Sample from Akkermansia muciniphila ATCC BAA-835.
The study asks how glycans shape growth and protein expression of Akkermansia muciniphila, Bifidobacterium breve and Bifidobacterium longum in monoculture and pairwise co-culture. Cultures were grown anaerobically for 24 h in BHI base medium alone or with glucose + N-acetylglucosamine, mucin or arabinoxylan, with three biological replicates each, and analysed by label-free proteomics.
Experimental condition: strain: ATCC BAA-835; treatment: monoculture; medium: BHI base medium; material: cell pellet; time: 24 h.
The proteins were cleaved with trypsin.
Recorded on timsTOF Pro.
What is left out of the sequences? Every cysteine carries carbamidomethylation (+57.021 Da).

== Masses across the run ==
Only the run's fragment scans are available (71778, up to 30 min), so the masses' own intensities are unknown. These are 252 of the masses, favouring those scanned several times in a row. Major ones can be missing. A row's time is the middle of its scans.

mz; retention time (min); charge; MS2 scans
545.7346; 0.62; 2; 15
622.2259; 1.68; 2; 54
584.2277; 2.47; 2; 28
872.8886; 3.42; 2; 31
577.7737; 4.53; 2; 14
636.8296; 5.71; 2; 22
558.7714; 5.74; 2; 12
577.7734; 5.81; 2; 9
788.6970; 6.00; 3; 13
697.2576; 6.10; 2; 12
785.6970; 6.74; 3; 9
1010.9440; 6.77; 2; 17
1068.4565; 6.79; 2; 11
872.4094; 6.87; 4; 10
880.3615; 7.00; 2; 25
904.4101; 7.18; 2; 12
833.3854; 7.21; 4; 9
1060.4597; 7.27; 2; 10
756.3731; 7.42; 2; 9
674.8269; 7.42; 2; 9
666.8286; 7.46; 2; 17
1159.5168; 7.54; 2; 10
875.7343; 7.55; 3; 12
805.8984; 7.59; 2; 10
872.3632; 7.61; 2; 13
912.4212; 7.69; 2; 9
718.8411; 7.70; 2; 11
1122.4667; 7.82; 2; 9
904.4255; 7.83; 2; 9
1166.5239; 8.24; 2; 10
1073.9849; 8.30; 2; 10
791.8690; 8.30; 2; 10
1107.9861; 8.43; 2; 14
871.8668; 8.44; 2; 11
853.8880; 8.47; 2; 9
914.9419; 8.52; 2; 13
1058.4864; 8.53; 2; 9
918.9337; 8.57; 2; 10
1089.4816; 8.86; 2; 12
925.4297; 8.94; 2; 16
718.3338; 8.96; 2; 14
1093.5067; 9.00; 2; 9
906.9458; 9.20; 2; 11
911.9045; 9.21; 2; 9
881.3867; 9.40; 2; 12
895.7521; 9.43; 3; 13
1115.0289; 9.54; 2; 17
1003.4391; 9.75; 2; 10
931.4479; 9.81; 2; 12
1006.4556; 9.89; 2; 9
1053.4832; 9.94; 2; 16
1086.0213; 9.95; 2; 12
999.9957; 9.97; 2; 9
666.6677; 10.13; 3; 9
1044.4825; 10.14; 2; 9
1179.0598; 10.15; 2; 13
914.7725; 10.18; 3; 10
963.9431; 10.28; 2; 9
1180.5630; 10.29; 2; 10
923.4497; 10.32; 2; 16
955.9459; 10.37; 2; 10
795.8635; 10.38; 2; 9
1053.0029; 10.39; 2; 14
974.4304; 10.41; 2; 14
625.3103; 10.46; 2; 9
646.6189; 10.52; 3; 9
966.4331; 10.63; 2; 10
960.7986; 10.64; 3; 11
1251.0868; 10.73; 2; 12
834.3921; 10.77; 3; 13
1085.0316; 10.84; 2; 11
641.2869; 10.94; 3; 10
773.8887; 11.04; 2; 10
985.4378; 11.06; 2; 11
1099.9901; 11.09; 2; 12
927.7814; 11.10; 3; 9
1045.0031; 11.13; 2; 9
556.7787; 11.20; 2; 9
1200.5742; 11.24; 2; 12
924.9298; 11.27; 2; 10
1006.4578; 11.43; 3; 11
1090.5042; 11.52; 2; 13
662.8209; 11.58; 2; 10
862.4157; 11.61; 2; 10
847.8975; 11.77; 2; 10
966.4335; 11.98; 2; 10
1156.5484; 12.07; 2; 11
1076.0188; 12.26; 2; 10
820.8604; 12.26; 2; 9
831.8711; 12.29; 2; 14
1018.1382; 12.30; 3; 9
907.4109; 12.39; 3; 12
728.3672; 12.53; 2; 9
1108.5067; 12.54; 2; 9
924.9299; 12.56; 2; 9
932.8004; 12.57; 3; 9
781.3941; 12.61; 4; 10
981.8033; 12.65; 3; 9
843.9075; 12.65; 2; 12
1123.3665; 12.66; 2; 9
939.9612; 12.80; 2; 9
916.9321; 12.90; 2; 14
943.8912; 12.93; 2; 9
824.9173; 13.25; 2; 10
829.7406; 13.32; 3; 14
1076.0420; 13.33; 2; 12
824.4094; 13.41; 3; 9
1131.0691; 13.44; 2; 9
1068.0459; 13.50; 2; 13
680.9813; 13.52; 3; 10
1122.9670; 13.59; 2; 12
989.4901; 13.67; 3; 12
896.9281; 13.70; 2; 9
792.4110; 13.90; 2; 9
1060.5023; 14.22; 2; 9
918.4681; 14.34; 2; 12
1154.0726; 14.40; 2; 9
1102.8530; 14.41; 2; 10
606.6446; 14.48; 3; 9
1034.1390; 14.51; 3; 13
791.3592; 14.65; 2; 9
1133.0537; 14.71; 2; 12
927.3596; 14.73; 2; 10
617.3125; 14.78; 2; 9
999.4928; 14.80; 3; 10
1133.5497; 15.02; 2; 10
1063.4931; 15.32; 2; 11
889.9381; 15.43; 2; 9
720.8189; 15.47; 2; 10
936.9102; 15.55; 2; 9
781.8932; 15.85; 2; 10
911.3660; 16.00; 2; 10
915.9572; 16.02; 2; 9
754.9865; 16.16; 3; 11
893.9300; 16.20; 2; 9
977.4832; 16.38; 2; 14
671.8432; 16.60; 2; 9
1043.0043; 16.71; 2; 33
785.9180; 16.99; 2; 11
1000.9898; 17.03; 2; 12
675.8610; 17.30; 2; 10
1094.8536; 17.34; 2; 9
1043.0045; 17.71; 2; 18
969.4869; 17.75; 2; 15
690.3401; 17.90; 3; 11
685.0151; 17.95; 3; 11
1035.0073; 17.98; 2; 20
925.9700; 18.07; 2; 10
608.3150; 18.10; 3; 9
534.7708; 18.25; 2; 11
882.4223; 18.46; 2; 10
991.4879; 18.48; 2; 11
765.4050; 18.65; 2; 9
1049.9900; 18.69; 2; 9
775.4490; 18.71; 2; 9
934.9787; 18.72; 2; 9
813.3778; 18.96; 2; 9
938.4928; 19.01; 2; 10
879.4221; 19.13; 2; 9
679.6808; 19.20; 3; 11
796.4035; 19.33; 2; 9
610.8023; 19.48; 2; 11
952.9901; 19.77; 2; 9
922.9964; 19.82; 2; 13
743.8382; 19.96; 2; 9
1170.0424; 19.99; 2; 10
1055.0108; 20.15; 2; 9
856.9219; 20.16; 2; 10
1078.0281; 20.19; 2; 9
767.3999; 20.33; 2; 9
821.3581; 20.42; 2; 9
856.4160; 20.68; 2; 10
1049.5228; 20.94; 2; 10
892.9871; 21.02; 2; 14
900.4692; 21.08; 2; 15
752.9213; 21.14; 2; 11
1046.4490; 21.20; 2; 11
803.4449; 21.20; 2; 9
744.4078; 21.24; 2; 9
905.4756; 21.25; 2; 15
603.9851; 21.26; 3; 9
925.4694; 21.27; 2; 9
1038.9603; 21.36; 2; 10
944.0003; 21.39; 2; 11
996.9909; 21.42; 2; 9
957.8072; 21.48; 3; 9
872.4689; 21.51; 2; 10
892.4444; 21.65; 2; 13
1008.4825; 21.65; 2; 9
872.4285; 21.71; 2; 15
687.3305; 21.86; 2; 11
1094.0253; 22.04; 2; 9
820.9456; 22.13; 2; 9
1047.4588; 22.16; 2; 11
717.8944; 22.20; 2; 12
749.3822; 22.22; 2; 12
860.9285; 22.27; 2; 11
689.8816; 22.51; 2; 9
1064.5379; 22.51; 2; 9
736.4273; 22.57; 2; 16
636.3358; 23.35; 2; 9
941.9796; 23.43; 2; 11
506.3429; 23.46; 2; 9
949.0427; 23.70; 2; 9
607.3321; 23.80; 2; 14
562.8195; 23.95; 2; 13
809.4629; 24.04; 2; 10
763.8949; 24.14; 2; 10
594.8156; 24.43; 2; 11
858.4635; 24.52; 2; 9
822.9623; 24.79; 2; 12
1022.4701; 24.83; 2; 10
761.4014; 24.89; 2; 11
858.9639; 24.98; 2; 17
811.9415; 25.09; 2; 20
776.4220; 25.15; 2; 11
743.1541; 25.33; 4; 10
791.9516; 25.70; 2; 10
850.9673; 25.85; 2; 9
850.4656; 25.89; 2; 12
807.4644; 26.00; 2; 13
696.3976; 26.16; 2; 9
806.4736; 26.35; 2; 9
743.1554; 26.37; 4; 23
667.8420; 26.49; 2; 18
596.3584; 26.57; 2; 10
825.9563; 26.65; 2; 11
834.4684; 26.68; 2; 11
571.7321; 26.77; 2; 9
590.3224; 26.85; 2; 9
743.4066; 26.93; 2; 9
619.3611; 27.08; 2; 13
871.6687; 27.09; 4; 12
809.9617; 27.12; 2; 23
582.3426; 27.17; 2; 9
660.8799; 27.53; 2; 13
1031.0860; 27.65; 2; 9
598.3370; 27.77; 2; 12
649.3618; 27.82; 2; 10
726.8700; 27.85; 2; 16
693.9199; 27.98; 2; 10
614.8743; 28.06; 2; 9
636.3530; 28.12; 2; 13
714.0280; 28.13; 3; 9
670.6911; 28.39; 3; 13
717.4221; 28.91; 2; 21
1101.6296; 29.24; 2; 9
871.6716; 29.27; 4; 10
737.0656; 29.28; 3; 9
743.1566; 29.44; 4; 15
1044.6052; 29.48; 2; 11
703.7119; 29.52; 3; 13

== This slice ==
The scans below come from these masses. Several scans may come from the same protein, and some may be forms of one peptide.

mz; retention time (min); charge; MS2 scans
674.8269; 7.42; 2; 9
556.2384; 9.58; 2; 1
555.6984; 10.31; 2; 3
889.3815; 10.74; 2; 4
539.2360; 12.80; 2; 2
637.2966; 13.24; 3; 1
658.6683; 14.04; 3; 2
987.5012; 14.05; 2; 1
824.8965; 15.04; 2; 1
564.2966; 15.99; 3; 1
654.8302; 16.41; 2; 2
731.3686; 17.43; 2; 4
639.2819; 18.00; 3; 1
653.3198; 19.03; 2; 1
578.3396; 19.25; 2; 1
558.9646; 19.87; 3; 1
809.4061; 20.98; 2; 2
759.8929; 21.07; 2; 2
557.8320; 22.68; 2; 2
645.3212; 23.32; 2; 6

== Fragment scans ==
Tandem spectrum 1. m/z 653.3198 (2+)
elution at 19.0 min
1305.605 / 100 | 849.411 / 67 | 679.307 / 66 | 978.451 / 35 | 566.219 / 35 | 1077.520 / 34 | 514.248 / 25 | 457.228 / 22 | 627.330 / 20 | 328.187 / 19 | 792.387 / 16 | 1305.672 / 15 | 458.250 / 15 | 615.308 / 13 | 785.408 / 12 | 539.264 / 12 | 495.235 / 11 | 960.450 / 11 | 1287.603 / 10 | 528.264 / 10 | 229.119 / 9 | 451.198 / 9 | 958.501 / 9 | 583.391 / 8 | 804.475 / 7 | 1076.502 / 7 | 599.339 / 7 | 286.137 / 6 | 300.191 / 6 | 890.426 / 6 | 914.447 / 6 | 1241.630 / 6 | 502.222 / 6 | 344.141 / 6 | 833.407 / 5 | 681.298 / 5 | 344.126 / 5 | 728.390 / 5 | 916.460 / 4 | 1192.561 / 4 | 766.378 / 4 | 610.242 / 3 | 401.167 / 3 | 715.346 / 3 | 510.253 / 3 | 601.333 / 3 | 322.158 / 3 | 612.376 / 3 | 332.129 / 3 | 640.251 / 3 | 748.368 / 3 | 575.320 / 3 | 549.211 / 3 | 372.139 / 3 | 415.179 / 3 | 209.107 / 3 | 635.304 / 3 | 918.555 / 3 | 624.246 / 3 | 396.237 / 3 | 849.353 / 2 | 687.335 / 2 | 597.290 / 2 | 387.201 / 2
Top candidate: LDVEGILDEM[Oxidation]R
Probability: 99%
Lower-ranked matches: none
Explained peaks: 229.119 = b2 | 286.137 = VEG internal | 300.191 = a3 | 322.158 = y2 | 328.187 = b3 | 344.141 = DVE internal | 401.167 = DVEG internal | 451.198 = y3 | 457.228 = b4 | 502.222 = y4-64 | 514.248 = b5 | 539.264 = y9^2 | 566.219 = y4 | 599.339 = a6 | 615.308 = y5-64 | 627.330 = b6 | 679.307 = y5 | 728.390 = y6-64 | 785.408 = y7-64 | 792.387 = y6 | 849.411 = y7 | 960.450 = y8-18 | 978.451 = y8 | 1077.520 = y9 | 1192.561 = y10

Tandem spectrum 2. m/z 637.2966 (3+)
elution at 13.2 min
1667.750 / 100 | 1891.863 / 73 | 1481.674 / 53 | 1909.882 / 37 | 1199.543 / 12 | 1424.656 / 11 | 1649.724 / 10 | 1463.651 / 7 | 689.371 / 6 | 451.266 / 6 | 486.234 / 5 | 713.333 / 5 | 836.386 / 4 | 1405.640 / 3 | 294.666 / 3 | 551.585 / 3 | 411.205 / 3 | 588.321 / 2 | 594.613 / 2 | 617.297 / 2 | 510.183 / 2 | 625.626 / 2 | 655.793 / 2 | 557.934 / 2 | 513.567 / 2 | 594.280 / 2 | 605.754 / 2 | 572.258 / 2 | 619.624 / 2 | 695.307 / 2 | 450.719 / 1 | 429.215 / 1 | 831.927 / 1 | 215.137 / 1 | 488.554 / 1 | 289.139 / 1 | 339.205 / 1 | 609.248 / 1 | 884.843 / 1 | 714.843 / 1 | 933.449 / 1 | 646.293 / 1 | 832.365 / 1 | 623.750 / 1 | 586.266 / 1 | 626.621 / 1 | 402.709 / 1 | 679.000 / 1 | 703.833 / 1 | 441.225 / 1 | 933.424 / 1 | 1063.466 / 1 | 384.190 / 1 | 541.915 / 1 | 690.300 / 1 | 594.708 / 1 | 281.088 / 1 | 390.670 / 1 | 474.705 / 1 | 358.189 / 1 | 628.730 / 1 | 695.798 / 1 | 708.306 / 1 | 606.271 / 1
Top candidate: EIWGPQHEEDTHYLR
Probability: 99%
Lower-ranked matches: none
Explained peaks: 215.137 = a2 | 294.666 = y4^2 | 411.205 = b3-18 | 429.215 = b3 | 451.266 = y3 | 486.234 = b4 | 588.321 = y4 | 655.793 = y10-17^2 | 689.371 = y5 | 703.833 = y11-18^2 | 933.449 = y7 | 1199.543 = y9 | 1424.656 = y11 | 1463.651 = y12-18 | 1481.674 = y12 | 1667.750 = y13 | 1909.882 = p

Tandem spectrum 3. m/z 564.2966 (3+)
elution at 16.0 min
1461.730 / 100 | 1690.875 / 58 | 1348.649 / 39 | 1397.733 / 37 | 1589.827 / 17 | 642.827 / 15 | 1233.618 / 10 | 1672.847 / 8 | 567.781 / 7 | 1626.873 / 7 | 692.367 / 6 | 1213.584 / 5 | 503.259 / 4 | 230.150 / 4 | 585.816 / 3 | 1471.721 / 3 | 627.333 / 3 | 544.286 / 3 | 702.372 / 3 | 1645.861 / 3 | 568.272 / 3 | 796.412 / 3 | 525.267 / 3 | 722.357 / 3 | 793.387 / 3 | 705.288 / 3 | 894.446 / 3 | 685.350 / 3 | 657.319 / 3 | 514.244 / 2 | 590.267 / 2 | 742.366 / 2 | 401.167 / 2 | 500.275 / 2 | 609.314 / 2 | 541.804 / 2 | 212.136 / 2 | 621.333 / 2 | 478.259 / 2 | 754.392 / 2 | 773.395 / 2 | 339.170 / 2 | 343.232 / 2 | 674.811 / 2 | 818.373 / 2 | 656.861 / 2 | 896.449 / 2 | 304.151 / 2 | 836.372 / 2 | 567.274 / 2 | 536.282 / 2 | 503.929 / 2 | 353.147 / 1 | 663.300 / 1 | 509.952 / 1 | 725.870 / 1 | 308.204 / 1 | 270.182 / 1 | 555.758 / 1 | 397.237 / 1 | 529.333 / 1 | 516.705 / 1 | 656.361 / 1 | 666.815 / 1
Top candidate: TKLDVEGILDEM[Oxidation]RR
Probability: 99%
Lower-ranked matches: none
Explained peaks: 212.136 = b2-18 | 230.150 = b2 | 304.151 = y4^2 | 343.232 = b3 | 353.147 = y5-17^2 | 401.167 = DVEG internal | 478.259 = y3 | 503.259 = y8^2 | 567.781 = y9^2 | 590.267 = y4-17 | 705.288 = y5-17 | 722.357 = y12-18^2 | 818.373 = y6-17 | 1233.618 = y10 | 1348.649 = y11 | 1397.733 = y12-64 | 1461.730 = y12 | 1589.827 = y13 | 1690.875 = p

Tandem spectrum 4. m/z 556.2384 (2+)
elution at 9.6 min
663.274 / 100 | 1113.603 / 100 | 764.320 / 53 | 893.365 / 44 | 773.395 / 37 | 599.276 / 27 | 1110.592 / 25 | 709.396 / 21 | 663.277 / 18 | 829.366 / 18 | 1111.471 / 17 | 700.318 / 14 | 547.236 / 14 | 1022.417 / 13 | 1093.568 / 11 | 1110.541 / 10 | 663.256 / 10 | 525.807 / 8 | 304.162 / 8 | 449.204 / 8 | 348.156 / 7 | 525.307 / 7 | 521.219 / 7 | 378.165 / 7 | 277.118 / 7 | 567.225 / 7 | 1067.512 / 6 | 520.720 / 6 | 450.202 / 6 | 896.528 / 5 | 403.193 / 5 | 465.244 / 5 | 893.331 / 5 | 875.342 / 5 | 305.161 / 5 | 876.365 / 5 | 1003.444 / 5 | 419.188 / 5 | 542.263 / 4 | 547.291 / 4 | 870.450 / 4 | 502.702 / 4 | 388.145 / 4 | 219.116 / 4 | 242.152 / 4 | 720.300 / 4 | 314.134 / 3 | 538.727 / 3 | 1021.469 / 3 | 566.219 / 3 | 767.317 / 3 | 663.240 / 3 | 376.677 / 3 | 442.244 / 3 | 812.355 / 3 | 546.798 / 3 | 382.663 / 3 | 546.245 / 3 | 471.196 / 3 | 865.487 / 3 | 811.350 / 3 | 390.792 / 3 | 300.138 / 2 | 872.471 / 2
Top candidate: AFETPM[Oxidation]DER
Probability: 99%
Lower-ranked matches: none
Explained peaks: 219.116 = b2 | 304.162 = y2 | 348.156 = b3 | 378.165 = FET internal | 382.663 = y6^2 | 419.188 = y3 | 449.204 = b4 | 520.720 = y8^2 | 521.219 = y8^2 M+1 | 546.245 = b5 | 547.236 = p-18^2 | 566.219 = y4 | 599.276 = y5-64 | 663.277 = y5 | 764.320 = y6 | 829.366 = y7-64 | 875.342 = y7-18 | 893.365 = y7 | 1022.417 = y8-18 | 1111.471 = p

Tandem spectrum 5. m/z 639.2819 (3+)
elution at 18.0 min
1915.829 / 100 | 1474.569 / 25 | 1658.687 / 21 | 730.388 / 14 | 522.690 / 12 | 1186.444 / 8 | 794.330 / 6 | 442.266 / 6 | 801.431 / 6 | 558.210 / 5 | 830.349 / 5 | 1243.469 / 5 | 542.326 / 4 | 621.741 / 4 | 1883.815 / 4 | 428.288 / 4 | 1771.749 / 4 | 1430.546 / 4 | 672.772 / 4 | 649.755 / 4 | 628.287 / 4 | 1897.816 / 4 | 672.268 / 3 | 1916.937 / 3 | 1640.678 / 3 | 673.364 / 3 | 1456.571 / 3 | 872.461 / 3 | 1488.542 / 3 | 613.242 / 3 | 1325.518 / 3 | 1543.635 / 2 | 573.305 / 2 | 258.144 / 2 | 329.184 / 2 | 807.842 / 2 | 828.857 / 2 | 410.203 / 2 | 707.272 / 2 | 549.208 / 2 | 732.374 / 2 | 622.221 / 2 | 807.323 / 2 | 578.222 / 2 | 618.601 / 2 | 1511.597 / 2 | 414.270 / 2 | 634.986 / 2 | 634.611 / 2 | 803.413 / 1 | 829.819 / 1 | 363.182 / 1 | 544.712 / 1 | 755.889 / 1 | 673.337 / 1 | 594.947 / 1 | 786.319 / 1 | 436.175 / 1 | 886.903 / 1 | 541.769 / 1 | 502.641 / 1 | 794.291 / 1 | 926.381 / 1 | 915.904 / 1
Top candidate: no peptide assigned

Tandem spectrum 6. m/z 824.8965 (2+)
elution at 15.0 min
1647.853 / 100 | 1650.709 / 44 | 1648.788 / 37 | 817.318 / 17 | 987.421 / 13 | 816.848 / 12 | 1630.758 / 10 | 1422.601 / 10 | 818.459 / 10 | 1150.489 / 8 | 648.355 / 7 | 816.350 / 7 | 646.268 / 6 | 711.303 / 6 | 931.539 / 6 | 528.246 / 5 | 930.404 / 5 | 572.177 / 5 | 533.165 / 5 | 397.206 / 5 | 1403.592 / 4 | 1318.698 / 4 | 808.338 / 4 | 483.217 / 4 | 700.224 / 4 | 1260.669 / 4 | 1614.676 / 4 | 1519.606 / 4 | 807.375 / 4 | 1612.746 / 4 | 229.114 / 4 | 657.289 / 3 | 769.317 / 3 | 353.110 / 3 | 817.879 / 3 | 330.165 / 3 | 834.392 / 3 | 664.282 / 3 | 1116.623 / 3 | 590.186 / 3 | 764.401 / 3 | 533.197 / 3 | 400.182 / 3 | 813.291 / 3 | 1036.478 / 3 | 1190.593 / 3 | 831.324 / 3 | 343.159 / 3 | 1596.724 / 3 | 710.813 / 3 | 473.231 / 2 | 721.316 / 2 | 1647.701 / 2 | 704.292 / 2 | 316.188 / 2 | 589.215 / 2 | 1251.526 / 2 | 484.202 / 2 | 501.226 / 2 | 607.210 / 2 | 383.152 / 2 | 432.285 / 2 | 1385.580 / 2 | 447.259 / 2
Top candidate: ECENGQLGLSETALK
Probability: 90%
Lower-ranked matches: none
Explained peaks: 432.285 = y4 | 533.165 = b4 | 572.177 = b5-18 | 590.186 = b5 | 648.355 = y6 | 818.459 = y8 | 831.324 = b7 | 931.539 = y9 | 1116.623 = y11 | 1648.788 = p
Likely interfering peptide: IDNGTYGICEMSYK/2 at m/z 825.86, with 343.159 = b3 | 397.206 = y3 | 400.182 = b4 | 501.226 = b5 | 528.246 = y4 | 657.289 = y5 | 721.316 = b7 | 817.318 = y6 | 834.392 = b8 | 930.404 = y7 | 987.421 = y8 | 1150.489 = y9 | 1422.601 = y12

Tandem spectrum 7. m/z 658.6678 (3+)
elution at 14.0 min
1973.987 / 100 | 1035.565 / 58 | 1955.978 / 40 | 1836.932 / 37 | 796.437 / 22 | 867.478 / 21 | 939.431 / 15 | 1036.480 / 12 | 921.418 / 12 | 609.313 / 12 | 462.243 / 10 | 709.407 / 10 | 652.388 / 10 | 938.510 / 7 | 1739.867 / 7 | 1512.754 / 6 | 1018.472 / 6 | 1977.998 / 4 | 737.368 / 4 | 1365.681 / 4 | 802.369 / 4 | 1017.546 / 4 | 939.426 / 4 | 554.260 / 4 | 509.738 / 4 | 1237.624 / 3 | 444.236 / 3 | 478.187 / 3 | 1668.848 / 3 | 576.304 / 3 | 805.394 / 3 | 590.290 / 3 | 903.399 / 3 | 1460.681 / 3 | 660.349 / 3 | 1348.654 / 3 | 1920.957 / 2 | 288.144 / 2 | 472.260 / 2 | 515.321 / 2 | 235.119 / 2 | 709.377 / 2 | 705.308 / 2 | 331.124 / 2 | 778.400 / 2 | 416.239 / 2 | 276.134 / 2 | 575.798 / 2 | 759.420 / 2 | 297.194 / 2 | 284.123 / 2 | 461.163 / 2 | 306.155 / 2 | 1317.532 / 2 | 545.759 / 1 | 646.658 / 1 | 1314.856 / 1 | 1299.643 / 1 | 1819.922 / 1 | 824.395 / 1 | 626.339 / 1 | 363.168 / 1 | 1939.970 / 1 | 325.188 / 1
Top candidate: HPAGVFQSDPAASGHNLLR
Probability: 99%
Lower-ranked matches: none
Explained peaks: 235.119 = b2 | 276.134 = FQ internal | 284.123 = DPA internal | 288.144 = b3-18 | 306.155 = b3 | 325.188 = PAGV internal | 331.124 = QSD internal | 363.168 = FQS internal | 444.236 = b5-18 | 462.243 = b5 | 509.738 = b10-18^2 | 515.321 = y4 | 554.260 = b11^2 | 575.798 = y11^2 | 609.313 = b6 | 652.388 = y5 | 709.377 = a7 | 709.407 = y6 | 737.368 = b7 | 796.437 = y7 | 824.395 = b8 | 867.478 = y8 | 921.418 = b9-18 | 938.510 = y9 | 939.431 = b9 | 1017.546 = y10-18 | 1018.472 = b10-18 | 1035.565 = y10 | 1036.480 = b10 | 1237.624 = y12 | 1348.654 = y13-17 | 1365.681 = y13 | 1512.754 = y14 | 1668.848 = y16 | 1739.867 = y17 | 1819.922 = y18-17 | 1836.932 = y18 | 1973.987 = p

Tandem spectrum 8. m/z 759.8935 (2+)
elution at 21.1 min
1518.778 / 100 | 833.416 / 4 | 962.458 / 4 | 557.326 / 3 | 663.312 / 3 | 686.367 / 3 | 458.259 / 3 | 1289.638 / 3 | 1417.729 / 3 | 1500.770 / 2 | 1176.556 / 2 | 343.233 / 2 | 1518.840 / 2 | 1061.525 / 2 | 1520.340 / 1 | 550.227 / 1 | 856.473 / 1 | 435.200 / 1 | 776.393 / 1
Relative to scan 3, this peptide measures about 172.10 Da lighter. Shared peaks include scan 3's b3. Shifted by that mass: that scan's y10 to 1061.525 (y9 here), y11 to 1176.556 (y10 here), y12 to 1289.638 (y11 here), y13 to 1417.729 (y12 here).
Top candidate: TKLDVEGILDEMR
Probability: 99%
Lower-ranked matches: none
Explained peaks: 343.233 = b3 | 435.200 = y3 | 458.259 = b4 | 550.227 = y4 | 557.326 = b5 | 663.312 = y5 | 686.367 = b6 | 776.393 = y6 | 833.416 = y7 | 856.473 = b8 | 962.458 = y8 | 1061.525 = y9 | 1176.556 = y10 | 1289.638 = y11 | 1417.729 = y12 | 1518.778 = p

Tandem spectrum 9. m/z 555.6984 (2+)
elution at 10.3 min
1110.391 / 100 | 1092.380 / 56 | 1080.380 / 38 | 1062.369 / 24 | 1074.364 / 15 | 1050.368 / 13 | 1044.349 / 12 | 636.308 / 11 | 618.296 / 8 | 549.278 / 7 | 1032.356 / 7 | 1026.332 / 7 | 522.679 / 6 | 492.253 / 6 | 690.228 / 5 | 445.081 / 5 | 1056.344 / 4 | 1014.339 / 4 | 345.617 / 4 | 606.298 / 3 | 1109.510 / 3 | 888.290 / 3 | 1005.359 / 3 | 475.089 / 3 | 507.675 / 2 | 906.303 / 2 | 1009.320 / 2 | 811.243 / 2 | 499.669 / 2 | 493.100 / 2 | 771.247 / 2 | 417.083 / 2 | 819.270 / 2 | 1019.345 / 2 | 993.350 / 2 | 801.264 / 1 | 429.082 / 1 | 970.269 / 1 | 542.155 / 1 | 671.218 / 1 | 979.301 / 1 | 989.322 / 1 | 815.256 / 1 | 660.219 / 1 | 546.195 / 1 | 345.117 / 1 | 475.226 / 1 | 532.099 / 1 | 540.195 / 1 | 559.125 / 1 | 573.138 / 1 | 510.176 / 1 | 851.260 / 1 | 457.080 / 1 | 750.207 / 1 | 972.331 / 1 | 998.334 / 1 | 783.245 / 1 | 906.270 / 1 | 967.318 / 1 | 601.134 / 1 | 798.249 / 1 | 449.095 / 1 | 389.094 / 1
Top candidate: no confident match

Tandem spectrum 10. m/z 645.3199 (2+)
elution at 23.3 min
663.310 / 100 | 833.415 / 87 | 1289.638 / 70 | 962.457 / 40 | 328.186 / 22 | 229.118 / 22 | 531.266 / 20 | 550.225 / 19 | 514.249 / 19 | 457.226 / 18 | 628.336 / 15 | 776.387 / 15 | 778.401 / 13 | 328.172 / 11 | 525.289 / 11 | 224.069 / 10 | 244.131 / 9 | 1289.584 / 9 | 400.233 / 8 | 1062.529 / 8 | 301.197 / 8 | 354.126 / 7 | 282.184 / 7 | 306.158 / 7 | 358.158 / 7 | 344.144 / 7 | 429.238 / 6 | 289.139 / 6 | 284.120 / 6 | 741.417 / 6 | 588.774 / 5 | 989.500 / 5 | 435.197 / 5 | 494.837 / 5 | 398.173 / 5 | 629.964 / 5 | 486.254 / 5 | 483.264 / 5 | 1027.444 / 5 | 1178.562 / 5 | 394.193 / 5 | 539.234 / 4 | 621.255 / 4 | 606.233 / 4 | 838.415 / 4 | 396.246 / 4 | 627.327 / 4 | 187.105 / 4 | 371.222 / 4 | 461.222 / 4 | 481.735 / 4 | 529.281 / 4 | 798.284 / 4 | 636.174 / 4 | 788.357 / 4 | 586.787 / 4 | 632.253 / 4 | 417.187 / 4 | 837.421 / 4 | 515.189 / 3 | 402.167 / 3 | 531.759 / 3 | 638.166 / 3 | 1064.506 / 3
Relative to scan 1, this peptide measures about 16.00 Da lighter. Shared peaks include scan 1's b2, b3, b4, b5 and b6. Shifted by that mass: that scan's y2 to 306.158, y3 to 435.197, y4 to 550.225, y5 to 663.310, y6 to 776.387.
Top candidate: LDVEGILDEMR
Probability: 99%
Lower-ranked matches: none
Explained peaks: 229.118 = b2 | 306.158 = y2 | 328.186 = b3 | 344.144 = DVE internal | 358.158 = LDE internal | 417.187 = y3-18 | 435.197 = y3 | 457.226 = b4 | 481.735 = y8^2 | 486.254 = a5 | 514.249 = b5 | 531.266 = y9^2 | 550.225 = y4 | 588.774 = y10^2 | 627.327 = b6 | 663.310 = y5 | 776.387 = y6 | 833.415 = y7 | 837.421 = b8-18 | 962.457 = y8 | 1289.638 = p

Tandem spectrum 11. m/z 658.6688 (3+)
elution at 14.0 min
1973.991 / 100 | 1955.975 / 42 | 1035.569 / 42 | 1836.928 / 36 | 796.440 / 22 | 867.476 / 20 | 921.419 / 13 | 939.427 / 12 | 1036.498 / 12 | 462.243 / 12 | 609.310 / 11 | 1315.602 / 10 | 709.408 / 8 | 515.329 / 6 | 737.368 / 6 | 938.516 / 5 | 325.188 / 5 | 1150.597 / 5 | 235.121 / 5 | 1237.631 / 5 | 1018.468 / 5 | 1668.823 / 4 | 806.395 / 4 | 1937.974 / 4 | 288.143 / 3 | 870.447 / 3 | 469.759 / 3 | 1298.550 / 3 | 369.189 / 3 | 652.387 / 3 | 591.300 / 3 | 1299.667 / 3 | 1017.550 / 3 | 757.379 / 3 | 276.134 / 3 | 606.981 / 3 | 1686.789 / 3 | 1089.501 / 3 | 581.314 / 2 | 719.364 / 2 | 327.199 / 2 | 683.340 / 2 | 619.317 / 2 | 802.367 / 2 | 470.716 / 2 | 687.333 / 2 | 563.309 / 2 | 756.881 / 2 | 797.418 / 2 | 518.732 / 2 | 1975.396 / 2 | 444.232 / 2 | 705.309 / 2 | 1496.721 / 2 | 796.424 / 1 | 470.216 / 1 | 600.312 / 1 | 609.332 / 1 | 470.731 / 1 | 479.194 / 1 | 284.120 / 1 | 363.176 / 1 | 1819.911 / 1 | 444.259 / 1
The same precursor as scan 7 and at about the same time. Shared peaks include that scan's y6, y7, y8, y9, y10, y12, y16 and y18.
Top candidate: HPAGVFQSDPAASGHNLLR
Probability: 99%
Lower-ranked matches: none
Explained peaks: 235.121 = b2 | 276.134 = FQ internal | 288.143 = b3-18 | 325.188 = PAGV internal | 363.176 = b4 | 369.189 = b7^2 | 444.232 = b5-18 | 462.243 = b5 | 469.759 = y9^2 | 470.216 = b9^2 | 470.716 = b9^2 M+1 | 515.329 = y4 | 581.314 = a6 | 591.300 = b6-18 | 600.312 = PAGVFQ internal | 609.310 = b6 | 619.317 = y12^2 | 652.387 = y5 | 683.340 = y13^2 | 709.408 = y6 | 719.364 = b7-18 | 737.368 = b7 | 756.881 = y14^2 | 757.379 = y14^2 M+1 | 796.440 = y7 | 797.418 = y15-18^2 | 806.395 = b8-18 | 867.476 = y8 | 870.447 = y17^2 | 921.419 = b9-18 | 938.516 = y9 | 939.427 = b9 | 1017.550 = y10-18 | 1018.468 = b10-18 | 1035.569 = y10 | 1036.498 = b10 | 1089.501 = b11-18 | 1150.597 = y11 | 1237.631 = y12 | 1668.823 = y16 | 1686.789 = b17 | 1819.911 = y18-17 | 1836.928 = y18 | 1973.991 = p

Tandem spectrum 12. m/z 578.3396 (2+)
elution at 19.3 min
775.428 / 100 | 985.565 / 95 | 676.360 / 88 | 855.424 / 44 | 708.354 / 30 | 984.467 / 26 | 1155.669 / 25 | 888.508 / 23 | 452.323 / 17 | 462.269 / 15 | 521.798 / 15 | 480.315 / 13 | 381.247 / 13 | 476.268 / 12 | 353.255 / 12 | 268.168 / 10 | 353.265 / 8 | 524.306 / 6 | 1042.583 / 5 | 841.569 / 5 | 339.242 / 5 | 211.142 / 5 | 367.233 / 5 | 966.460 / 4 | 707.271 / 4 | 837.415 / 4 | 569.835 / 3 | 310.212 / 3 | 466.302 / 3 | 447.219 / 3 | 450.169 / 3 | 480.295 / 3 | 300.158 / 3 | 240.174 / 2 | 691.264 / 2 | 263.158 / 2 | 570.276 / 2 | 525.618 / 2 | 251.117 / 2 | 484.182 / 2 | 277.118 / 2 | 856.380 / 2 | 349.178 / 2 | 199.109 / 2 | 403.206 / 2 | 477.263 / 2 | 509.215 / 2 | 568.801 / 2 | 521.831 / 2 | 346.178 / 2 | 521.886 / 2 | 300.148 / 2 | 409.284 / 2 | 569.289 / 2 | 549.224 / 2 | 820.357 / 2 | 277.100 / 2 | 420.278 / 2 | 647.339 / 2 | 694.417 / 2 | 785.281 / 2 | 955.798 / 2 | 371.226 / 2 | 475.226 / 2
Top candidate: LGPIVVDLSSR
Probability: 99%
Lower-ranked matches: none
Explained peaks: 211.142 = PI internal | 240.174 = a3 | 268.168 = b3 | 310.212 = PIV internal | 349.178 = y3 | 353.255 = a4 | 367.233 = GPIV internal | 381.247 = b4 | 452.323 = a5 | 462.269 = y4 | 480.315 = b5 | 521.798 = y10^2 | 524.306 = PIVVD internal | 569.835 = p-17^2 | 676.360 = y6 | 694.417 = b7 | 775.428 = y7 | 888.508 = y8 | 985.565 = y9 | 1042.583 = y10 | 1155.669 = p

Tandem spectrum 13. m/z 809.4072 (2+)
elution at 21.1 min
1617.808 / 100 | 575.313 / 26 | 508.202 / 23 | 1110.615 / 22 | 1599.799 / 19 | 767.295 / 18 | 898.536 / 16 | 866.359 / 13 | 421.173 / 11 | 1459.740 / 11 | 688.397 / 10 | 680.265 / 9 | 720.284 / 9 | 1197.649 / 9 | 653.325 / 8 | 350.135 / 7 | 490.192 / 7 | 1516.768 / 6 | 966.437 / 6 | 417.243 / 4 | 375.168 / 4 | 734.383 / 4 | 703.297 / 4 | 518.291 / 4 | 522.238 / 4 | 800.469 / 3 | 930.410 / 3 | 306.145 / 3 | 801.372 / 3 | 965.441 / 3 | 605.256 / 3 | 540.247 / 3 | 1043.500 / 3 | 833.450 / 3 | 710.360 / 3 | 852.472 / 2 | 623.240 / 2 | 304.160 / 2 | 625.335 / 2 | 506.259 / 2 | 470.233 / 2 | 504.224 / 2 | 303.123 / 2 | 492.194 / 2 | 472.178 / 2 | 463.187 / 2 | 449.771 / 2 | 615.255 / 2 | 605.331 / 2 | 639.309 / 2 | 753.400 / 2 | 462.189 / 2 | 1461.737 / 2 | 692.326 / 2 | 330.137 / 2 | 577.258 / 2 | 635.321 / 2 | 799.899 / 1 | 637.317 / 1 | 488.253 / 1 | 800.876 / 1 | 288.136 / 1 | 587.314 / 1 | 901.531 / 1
Top candidate: TGFDSPDPLLGTIER
Probability: 99%
Lower-ranked matches: none
Explained peaks: 288.136 = b3-18 | 304.160 = y2 | 306.145 = b3 | 350.135 = FDS internal | 417.243 = y3 | 421.173 = b4 | 449.771 = y8^2 | 490.192 = b5-18 | 508.202 = b5 | 518.291 = y4 | 575.313 = y5 | 577.258 = a6 | 605.256 = b6 | 688.397 = y6 | 720.284 = b7 | 898.536 = y8 | 930.410 = b9 | 1043.500 = b10 | 1110.615 = y10 | 1197.649 = y11 | 1459.740 = y13 | 1516.768 = y14 | 1617.808 = p
Likely interfering peptide: FSFSALVVSGDM[Oxidation]EGR/2 at m/z 809.38, with 540.247 = b5 | 623.240 = y5 | 653.325 = b6 | 680.265 = y6 | 767.295 = y7

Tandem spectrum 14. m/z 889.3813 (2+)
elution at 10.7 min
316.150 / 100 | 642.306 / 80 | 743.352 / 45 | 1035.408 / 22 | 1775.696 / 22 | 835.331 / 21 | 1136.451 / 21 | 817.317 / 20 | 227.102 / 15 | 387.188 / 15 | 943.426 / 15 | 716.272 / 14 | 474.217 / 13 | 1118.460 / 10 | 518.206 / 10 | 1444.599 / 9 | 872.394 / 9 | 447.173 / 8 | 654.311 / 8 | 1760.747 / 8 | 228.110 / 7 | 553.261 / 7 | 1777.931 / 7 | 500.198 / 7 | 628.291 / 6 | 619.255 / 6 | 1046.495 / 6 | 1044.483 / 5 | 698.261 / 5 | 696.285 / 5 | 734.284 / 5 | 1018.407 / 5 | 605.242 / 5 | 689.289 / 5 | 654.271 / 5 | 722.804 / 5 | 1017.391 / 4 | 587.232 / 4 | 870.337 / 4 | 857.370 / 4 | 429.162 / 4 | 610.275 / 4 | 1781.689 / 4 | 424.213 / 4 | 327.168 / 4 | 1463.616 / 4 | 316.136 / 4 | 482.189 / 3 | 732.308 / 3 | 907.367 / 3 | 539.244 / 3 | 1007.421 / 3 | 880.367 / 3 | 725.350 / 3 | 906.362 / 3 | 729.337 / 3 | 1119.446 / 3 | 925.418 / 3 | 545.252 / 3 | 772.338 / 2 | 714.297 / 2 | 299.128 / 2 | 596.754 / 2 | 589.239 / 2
Top candidate: SEETASETAETPASAPEA
Probability: 99%
Lower-ranked matches: none
Explained peaks: 227.102 = PE internal | 316.150 = y3 | 387.188 = y4 | 429.162 = b4-18 | 447.173 = b4 | 474.217 = y5 | 500.198 = b5-18 | 518.206 = b5 | 545.252 = y6 | 553.261 = PASAPE internal | 587.232 = b6-18 | 605.242 = b6 | 642.306 = y7 | 716.272 = b7-18 | 725.350 = y8-18 | 734.284 = b7 | 743.352 = y8 | 817.317 = b8-18 | 835.331 = b8 | 872.394 = y9 | 880.367 = p-18^2 | 906.362 = b9 | 907.367 = b9 M+1 | 925.418 = y10-18 | 943.426 = y10 | 1017.391 = b10-18 | 1035.408 = b10 | 1044.483 = y11 | 1118.460 = b11-18 | 1136.451 = b11 | 1444.599 = b15-18

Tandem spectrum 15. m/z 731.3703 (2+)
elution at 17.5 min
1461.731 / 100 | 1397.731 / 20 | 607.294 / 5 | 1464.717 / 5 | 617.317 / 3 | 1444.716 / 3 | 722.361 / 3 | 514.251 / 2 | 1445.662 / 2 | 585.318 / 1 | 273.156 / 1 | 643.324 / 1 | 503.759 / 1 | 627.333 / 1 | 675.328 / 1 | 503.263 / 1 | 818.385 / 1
Compared with scan 1, the neutral mass is about 156.10 Da heavier. Recurring here: that scan's b5 and b6. Moved by the same mass, divided by the ion's charge: scan 1's y3 to 607.294 (y4 here), y9^2 to 617.317 (y10^2 here).
Top candidate: LDVEGILDEM[Oxidation]RR
Probability: 90%
Lower-ranked matches: none
Explained peaks: 503.263 = y8^2 | 514.251 = b5 | 585.318 = y10-64^2 | 607.294 = y4 | 617.317 = y10^2 | 627.333 = b6 | 722.361 = p-18^2 | 818.385 = y6-17 | 1461.731 = p

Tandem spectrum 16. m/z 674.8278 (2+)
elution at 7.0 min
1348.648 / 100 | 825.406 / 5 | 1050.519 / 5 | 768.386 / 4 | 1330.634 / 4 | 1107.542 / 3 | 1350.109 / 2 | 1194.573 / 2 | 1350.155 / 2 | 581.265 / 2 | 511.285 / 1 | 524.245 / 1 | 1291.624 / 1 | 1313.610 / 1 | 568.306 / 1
Top candidate: no peptide assigned

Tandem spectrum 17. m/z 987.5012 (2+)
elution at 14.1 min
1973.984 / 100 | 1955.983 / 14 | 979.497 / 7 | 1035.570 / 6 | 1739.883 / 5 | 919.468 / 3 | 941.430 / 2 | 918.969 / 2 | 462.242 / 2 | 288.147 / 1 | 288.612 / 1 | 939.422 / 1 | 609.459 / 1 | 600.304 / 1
Same neutral mass as scan 11, in a different charge state and at about the same time. Shared peaks include scan 11's b5, b9 and y10.
Top candidate: HPAGVFQSDPAASGHNLLR
Probability: 60%
Lower-ranked matches: none
Explained peaks: 288.147 = b3-18 | 462.242 = b5 | 918.969 = y18^2 | 919.468 = y18^2 M+1 | 939.422 = b9 | 1035.570 = y10 | 1739.883 = y17 | 1973.984 = p

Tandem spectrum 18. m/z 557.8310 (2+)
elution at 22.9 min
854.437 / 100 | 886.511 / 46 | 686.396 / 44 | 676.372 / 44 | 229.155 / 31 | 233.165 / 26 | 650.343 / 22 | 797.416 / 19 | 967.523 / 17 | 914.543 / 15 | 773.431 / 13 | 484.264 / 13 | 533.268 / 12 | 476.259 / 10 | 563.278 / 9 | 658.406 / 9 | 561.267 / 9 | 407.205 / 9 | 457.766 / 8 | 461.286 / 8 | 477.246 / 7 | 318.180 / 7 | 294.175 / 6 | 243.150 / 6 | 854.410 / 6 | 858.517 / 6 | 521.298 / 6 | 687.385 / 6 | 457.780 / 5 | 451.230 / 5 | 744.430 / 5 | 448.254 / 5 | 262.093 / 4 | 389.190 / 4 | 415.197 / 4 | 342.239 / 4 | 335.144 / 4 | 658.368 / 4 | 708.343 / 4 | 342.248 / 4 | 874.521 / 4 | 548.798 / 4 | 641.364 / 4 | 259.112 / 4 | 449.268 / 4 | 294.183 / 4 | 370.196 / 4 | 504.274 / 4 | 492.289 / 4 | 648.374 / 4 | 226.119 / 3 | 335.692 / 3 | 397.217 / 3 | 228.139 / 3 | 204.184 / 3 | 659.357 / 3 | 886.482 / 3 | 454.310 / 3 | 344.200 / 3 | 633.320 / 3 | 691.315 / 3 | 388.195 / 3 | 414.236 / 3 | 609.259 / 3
Top candidate: no reliable match

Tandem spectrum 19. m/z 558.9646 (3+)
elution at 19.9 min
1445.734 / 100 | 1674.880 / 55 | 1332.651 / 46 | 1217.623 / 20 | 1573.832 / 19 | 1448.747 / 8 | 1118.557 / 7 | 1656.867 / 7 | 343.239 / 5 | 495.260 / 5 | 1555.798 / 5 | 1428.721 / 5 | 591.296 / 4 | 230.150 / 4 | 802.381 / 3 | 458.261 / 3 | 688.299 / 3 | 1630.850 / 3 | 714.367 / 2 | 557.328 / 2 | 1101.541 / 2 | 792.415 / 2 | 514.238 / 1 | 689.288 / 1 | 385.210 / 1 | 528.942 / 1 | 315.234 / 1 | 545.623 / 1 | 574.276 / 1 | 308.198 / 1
Against scan 3, this peptide measures about 16.00 Da lighter. Shared peaks include scan 3's b2 and b3. Shifted by that mass, divided by the ion's charge: that scan's y8^2 to 495.260, y10 to 1217.623, y11 to 1332.651, y12 to 1445.734, y13 to 1573.832.
Top candidate: TKLDVEGILDEMRR
Probability: 99%
Lower-ranked matches: none
Explained peaks: 230.150 = b2 | 315.234 = a3 | 343.239 = b3 | 458.261 = b4 | 495.260 = y8^2 | 557.328 = b5 | 574.276 = y4-17 | 591.296 = y4 | 714.367 = y12-18^2 | 802.381 = y6-17 | 1101.541 = y9-17 | 1118.557 = y9 | 1217.623 = y10 | 1332.651 = y11 | 1428.721 = y12-17 | 1445.734 = y12 | 1555.798 = y13-18 | 1573.832 = y13 | 1674.880 = p

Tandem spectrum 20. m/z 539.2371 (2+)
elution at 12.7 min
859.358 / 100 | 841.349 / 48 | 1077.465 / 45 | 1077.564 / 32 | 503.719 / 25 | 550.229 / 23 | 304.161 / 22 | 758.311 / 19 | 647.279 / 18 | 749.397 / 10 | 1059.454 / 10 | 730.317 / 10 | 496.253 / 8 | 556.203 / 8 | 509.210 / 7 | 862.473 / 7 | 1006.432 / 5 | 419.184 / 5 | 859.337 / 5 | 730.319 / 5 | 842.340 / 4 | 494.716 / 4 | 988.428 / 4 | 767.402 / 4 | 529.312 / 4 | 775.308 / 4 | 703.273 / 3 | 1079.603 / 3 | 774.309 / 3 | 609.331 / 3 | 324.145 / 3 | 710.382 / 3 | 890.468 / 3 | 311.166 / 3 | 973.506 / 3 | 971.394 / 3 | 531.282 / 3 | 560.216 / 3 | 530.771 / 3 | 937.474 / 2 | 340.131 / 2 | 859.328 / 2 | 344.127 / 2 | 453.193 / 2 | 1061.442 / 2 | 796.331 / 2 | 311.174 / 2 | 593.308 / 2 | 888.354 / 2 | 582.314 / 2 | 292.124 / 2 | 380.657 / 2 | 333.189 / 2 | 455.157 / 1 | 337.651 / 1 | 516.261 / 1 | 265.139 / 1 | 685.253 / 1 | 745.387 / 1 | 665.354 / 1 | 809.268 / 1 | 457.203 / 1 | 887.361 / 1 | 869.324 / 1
Compared with scan 4, the neutral mass is about 34.00 Da lighter. The peaks in common include scan 4's y2 and y3. Shifted by that mass, divided by the ion's charge: scan 4's y6 to 730.319, y7 to 859.358, y8^2 to 503.719.
Top candidate: AFET[Dehydrated]PMDER
Probability: 85%
Lower-ranked matches: AFE[Dehydrated]TPMDER (5%)
Explained peaks, taking the likeliest candidate: 304.161 = y2 | 324.145 = y5^2 | 344.127 = PMD internal | 419.184 = y3 | 494.716 = y8-18^2 | 503.719 = y8^2 | 550.229 = y4 | 647.279 = y5 | 730.319 = y6 | 774.309 = b7 | 841.349 = y7-18 | 842.340 = y7-17 | 859.358 = y7 | 988.428 = y8-18 | 1006.432 = y8 | 1077.465 = p

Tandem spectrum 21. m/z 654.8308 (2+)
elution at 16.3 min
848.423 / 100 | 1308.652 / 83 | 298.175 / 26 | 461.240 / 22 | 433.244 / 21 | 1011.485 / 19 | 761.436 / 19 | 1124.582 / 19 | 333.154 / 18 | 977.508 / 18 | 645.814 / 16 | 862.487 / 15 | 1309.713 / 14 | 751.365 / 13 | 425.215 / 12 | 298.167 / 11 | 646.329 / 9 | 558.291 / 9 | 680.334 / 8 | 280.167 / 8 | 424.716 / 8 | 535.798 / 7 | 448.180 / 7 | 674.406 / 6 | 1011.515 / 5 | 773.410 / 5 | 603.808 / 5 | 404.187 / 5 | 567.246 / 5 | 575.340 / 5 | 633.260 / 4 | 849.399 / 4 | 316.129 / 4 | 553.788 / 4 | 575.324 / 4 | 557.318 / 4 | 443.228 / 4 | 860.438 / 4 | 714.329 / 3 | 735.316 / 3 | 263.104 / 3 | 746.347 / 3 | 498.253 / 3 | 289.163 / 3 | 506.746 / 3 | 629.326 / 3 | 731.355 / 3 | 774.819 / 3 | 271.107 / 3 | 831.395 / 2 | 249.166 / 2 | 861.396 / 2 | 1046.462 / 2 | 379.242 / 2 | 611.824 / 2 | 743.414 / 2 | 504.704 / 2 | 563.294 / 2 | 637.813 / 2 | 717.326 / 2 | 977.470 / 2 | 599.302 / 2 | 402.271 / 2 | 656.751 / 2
Top candidate: none found
Seems to contain ions of: NAFDTSVETVVK/2 at m/z 655.33, with 333.154 = b3 | 448.180 = b4 | 575.340 = y5 | 674.406 = y6 | 761.436 = y7 | 862.487 = y8 | 1124.582 = y10

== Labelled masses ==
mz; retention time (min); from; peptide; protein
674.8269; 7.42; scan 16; unlabelled; -
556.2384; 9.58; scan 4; AFETPM[Oxidation]DER; rpsU
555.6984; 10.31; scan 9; unlabelled; -
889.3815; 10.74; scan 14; SEETASETAETPASAPEA; rpsU
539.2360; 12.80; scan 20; AFET[Dehydrated]PMDER (site uncertain); rpsU
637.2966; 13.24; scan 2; EIWGPQHEEDTHYLR; Two component transcriptional regulator, winged helix family (B2UQC6)
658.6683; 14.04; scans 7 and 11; HPAGVFQSDPAASGHNLLR; Major facilitator superfamily MFS_1 (B2UP40)
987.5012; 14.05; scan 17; HPAGVFQSDPAASGHNLLR (uncertain); Major facilitator superfamily MFS_1 (B2UP40), if the peptide is right
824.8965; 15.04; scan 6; ECENGQLGLSETALK; Two component transcriptional regulator, winged helix family (B2UQC6)
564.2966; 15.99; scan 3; TKLDVEGILDEM[Oxidation]RR; rpsU
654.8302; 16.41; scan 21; unlabelled; -
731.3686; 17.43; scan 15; LDVEGILDEM[Oxidation]RR; rpsU
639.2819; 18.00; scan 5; unlabelled; -
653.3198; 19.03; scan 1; LDVEGILDEM[Oxidation]R; rpsU
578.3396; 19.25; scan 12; LGPIVVDLSSR; Two component transcriptional regulator, winged helix family (B2UQC6)
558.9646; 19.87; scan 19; TKLDVEGILDEMRR; rpsU
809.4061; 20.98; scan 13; TGFDSPDPLLGTIER; Major facilitator superfamily MFS_1 (B2UP40)
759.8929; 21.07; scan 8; TKLDVEGILDEMR; rpsU
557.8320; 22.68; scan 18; unlabelled; -
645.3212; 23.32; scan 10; LDVEGILDEMR; rpsU

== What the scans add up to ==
- Scans 1, 3, 4, 8, 10, 14, 15, 19 and 20: 6 peptides of Small ribosomal subunit protein bS21 (rpsU, B2UNE2). These scans cover residues 21-34, 37-45 and 66-83 of its 83 residues.
- Scans 2, 6 and 12: 3 peptides of Two component transcriptional regulator, winged helix family (Amuc_0828, B2UQC6). These scans cover residues 34-48, 134-144 and 182-196 of its 232 residues.
- Scans 7, 11 and 13: 2 peptides of Major facilitator superfamily MFS_1 (Amuc_2000, B2UP40). These scans cover residues 29-43 and 192-210 of its 394 residues. Scan 17 may belong here too.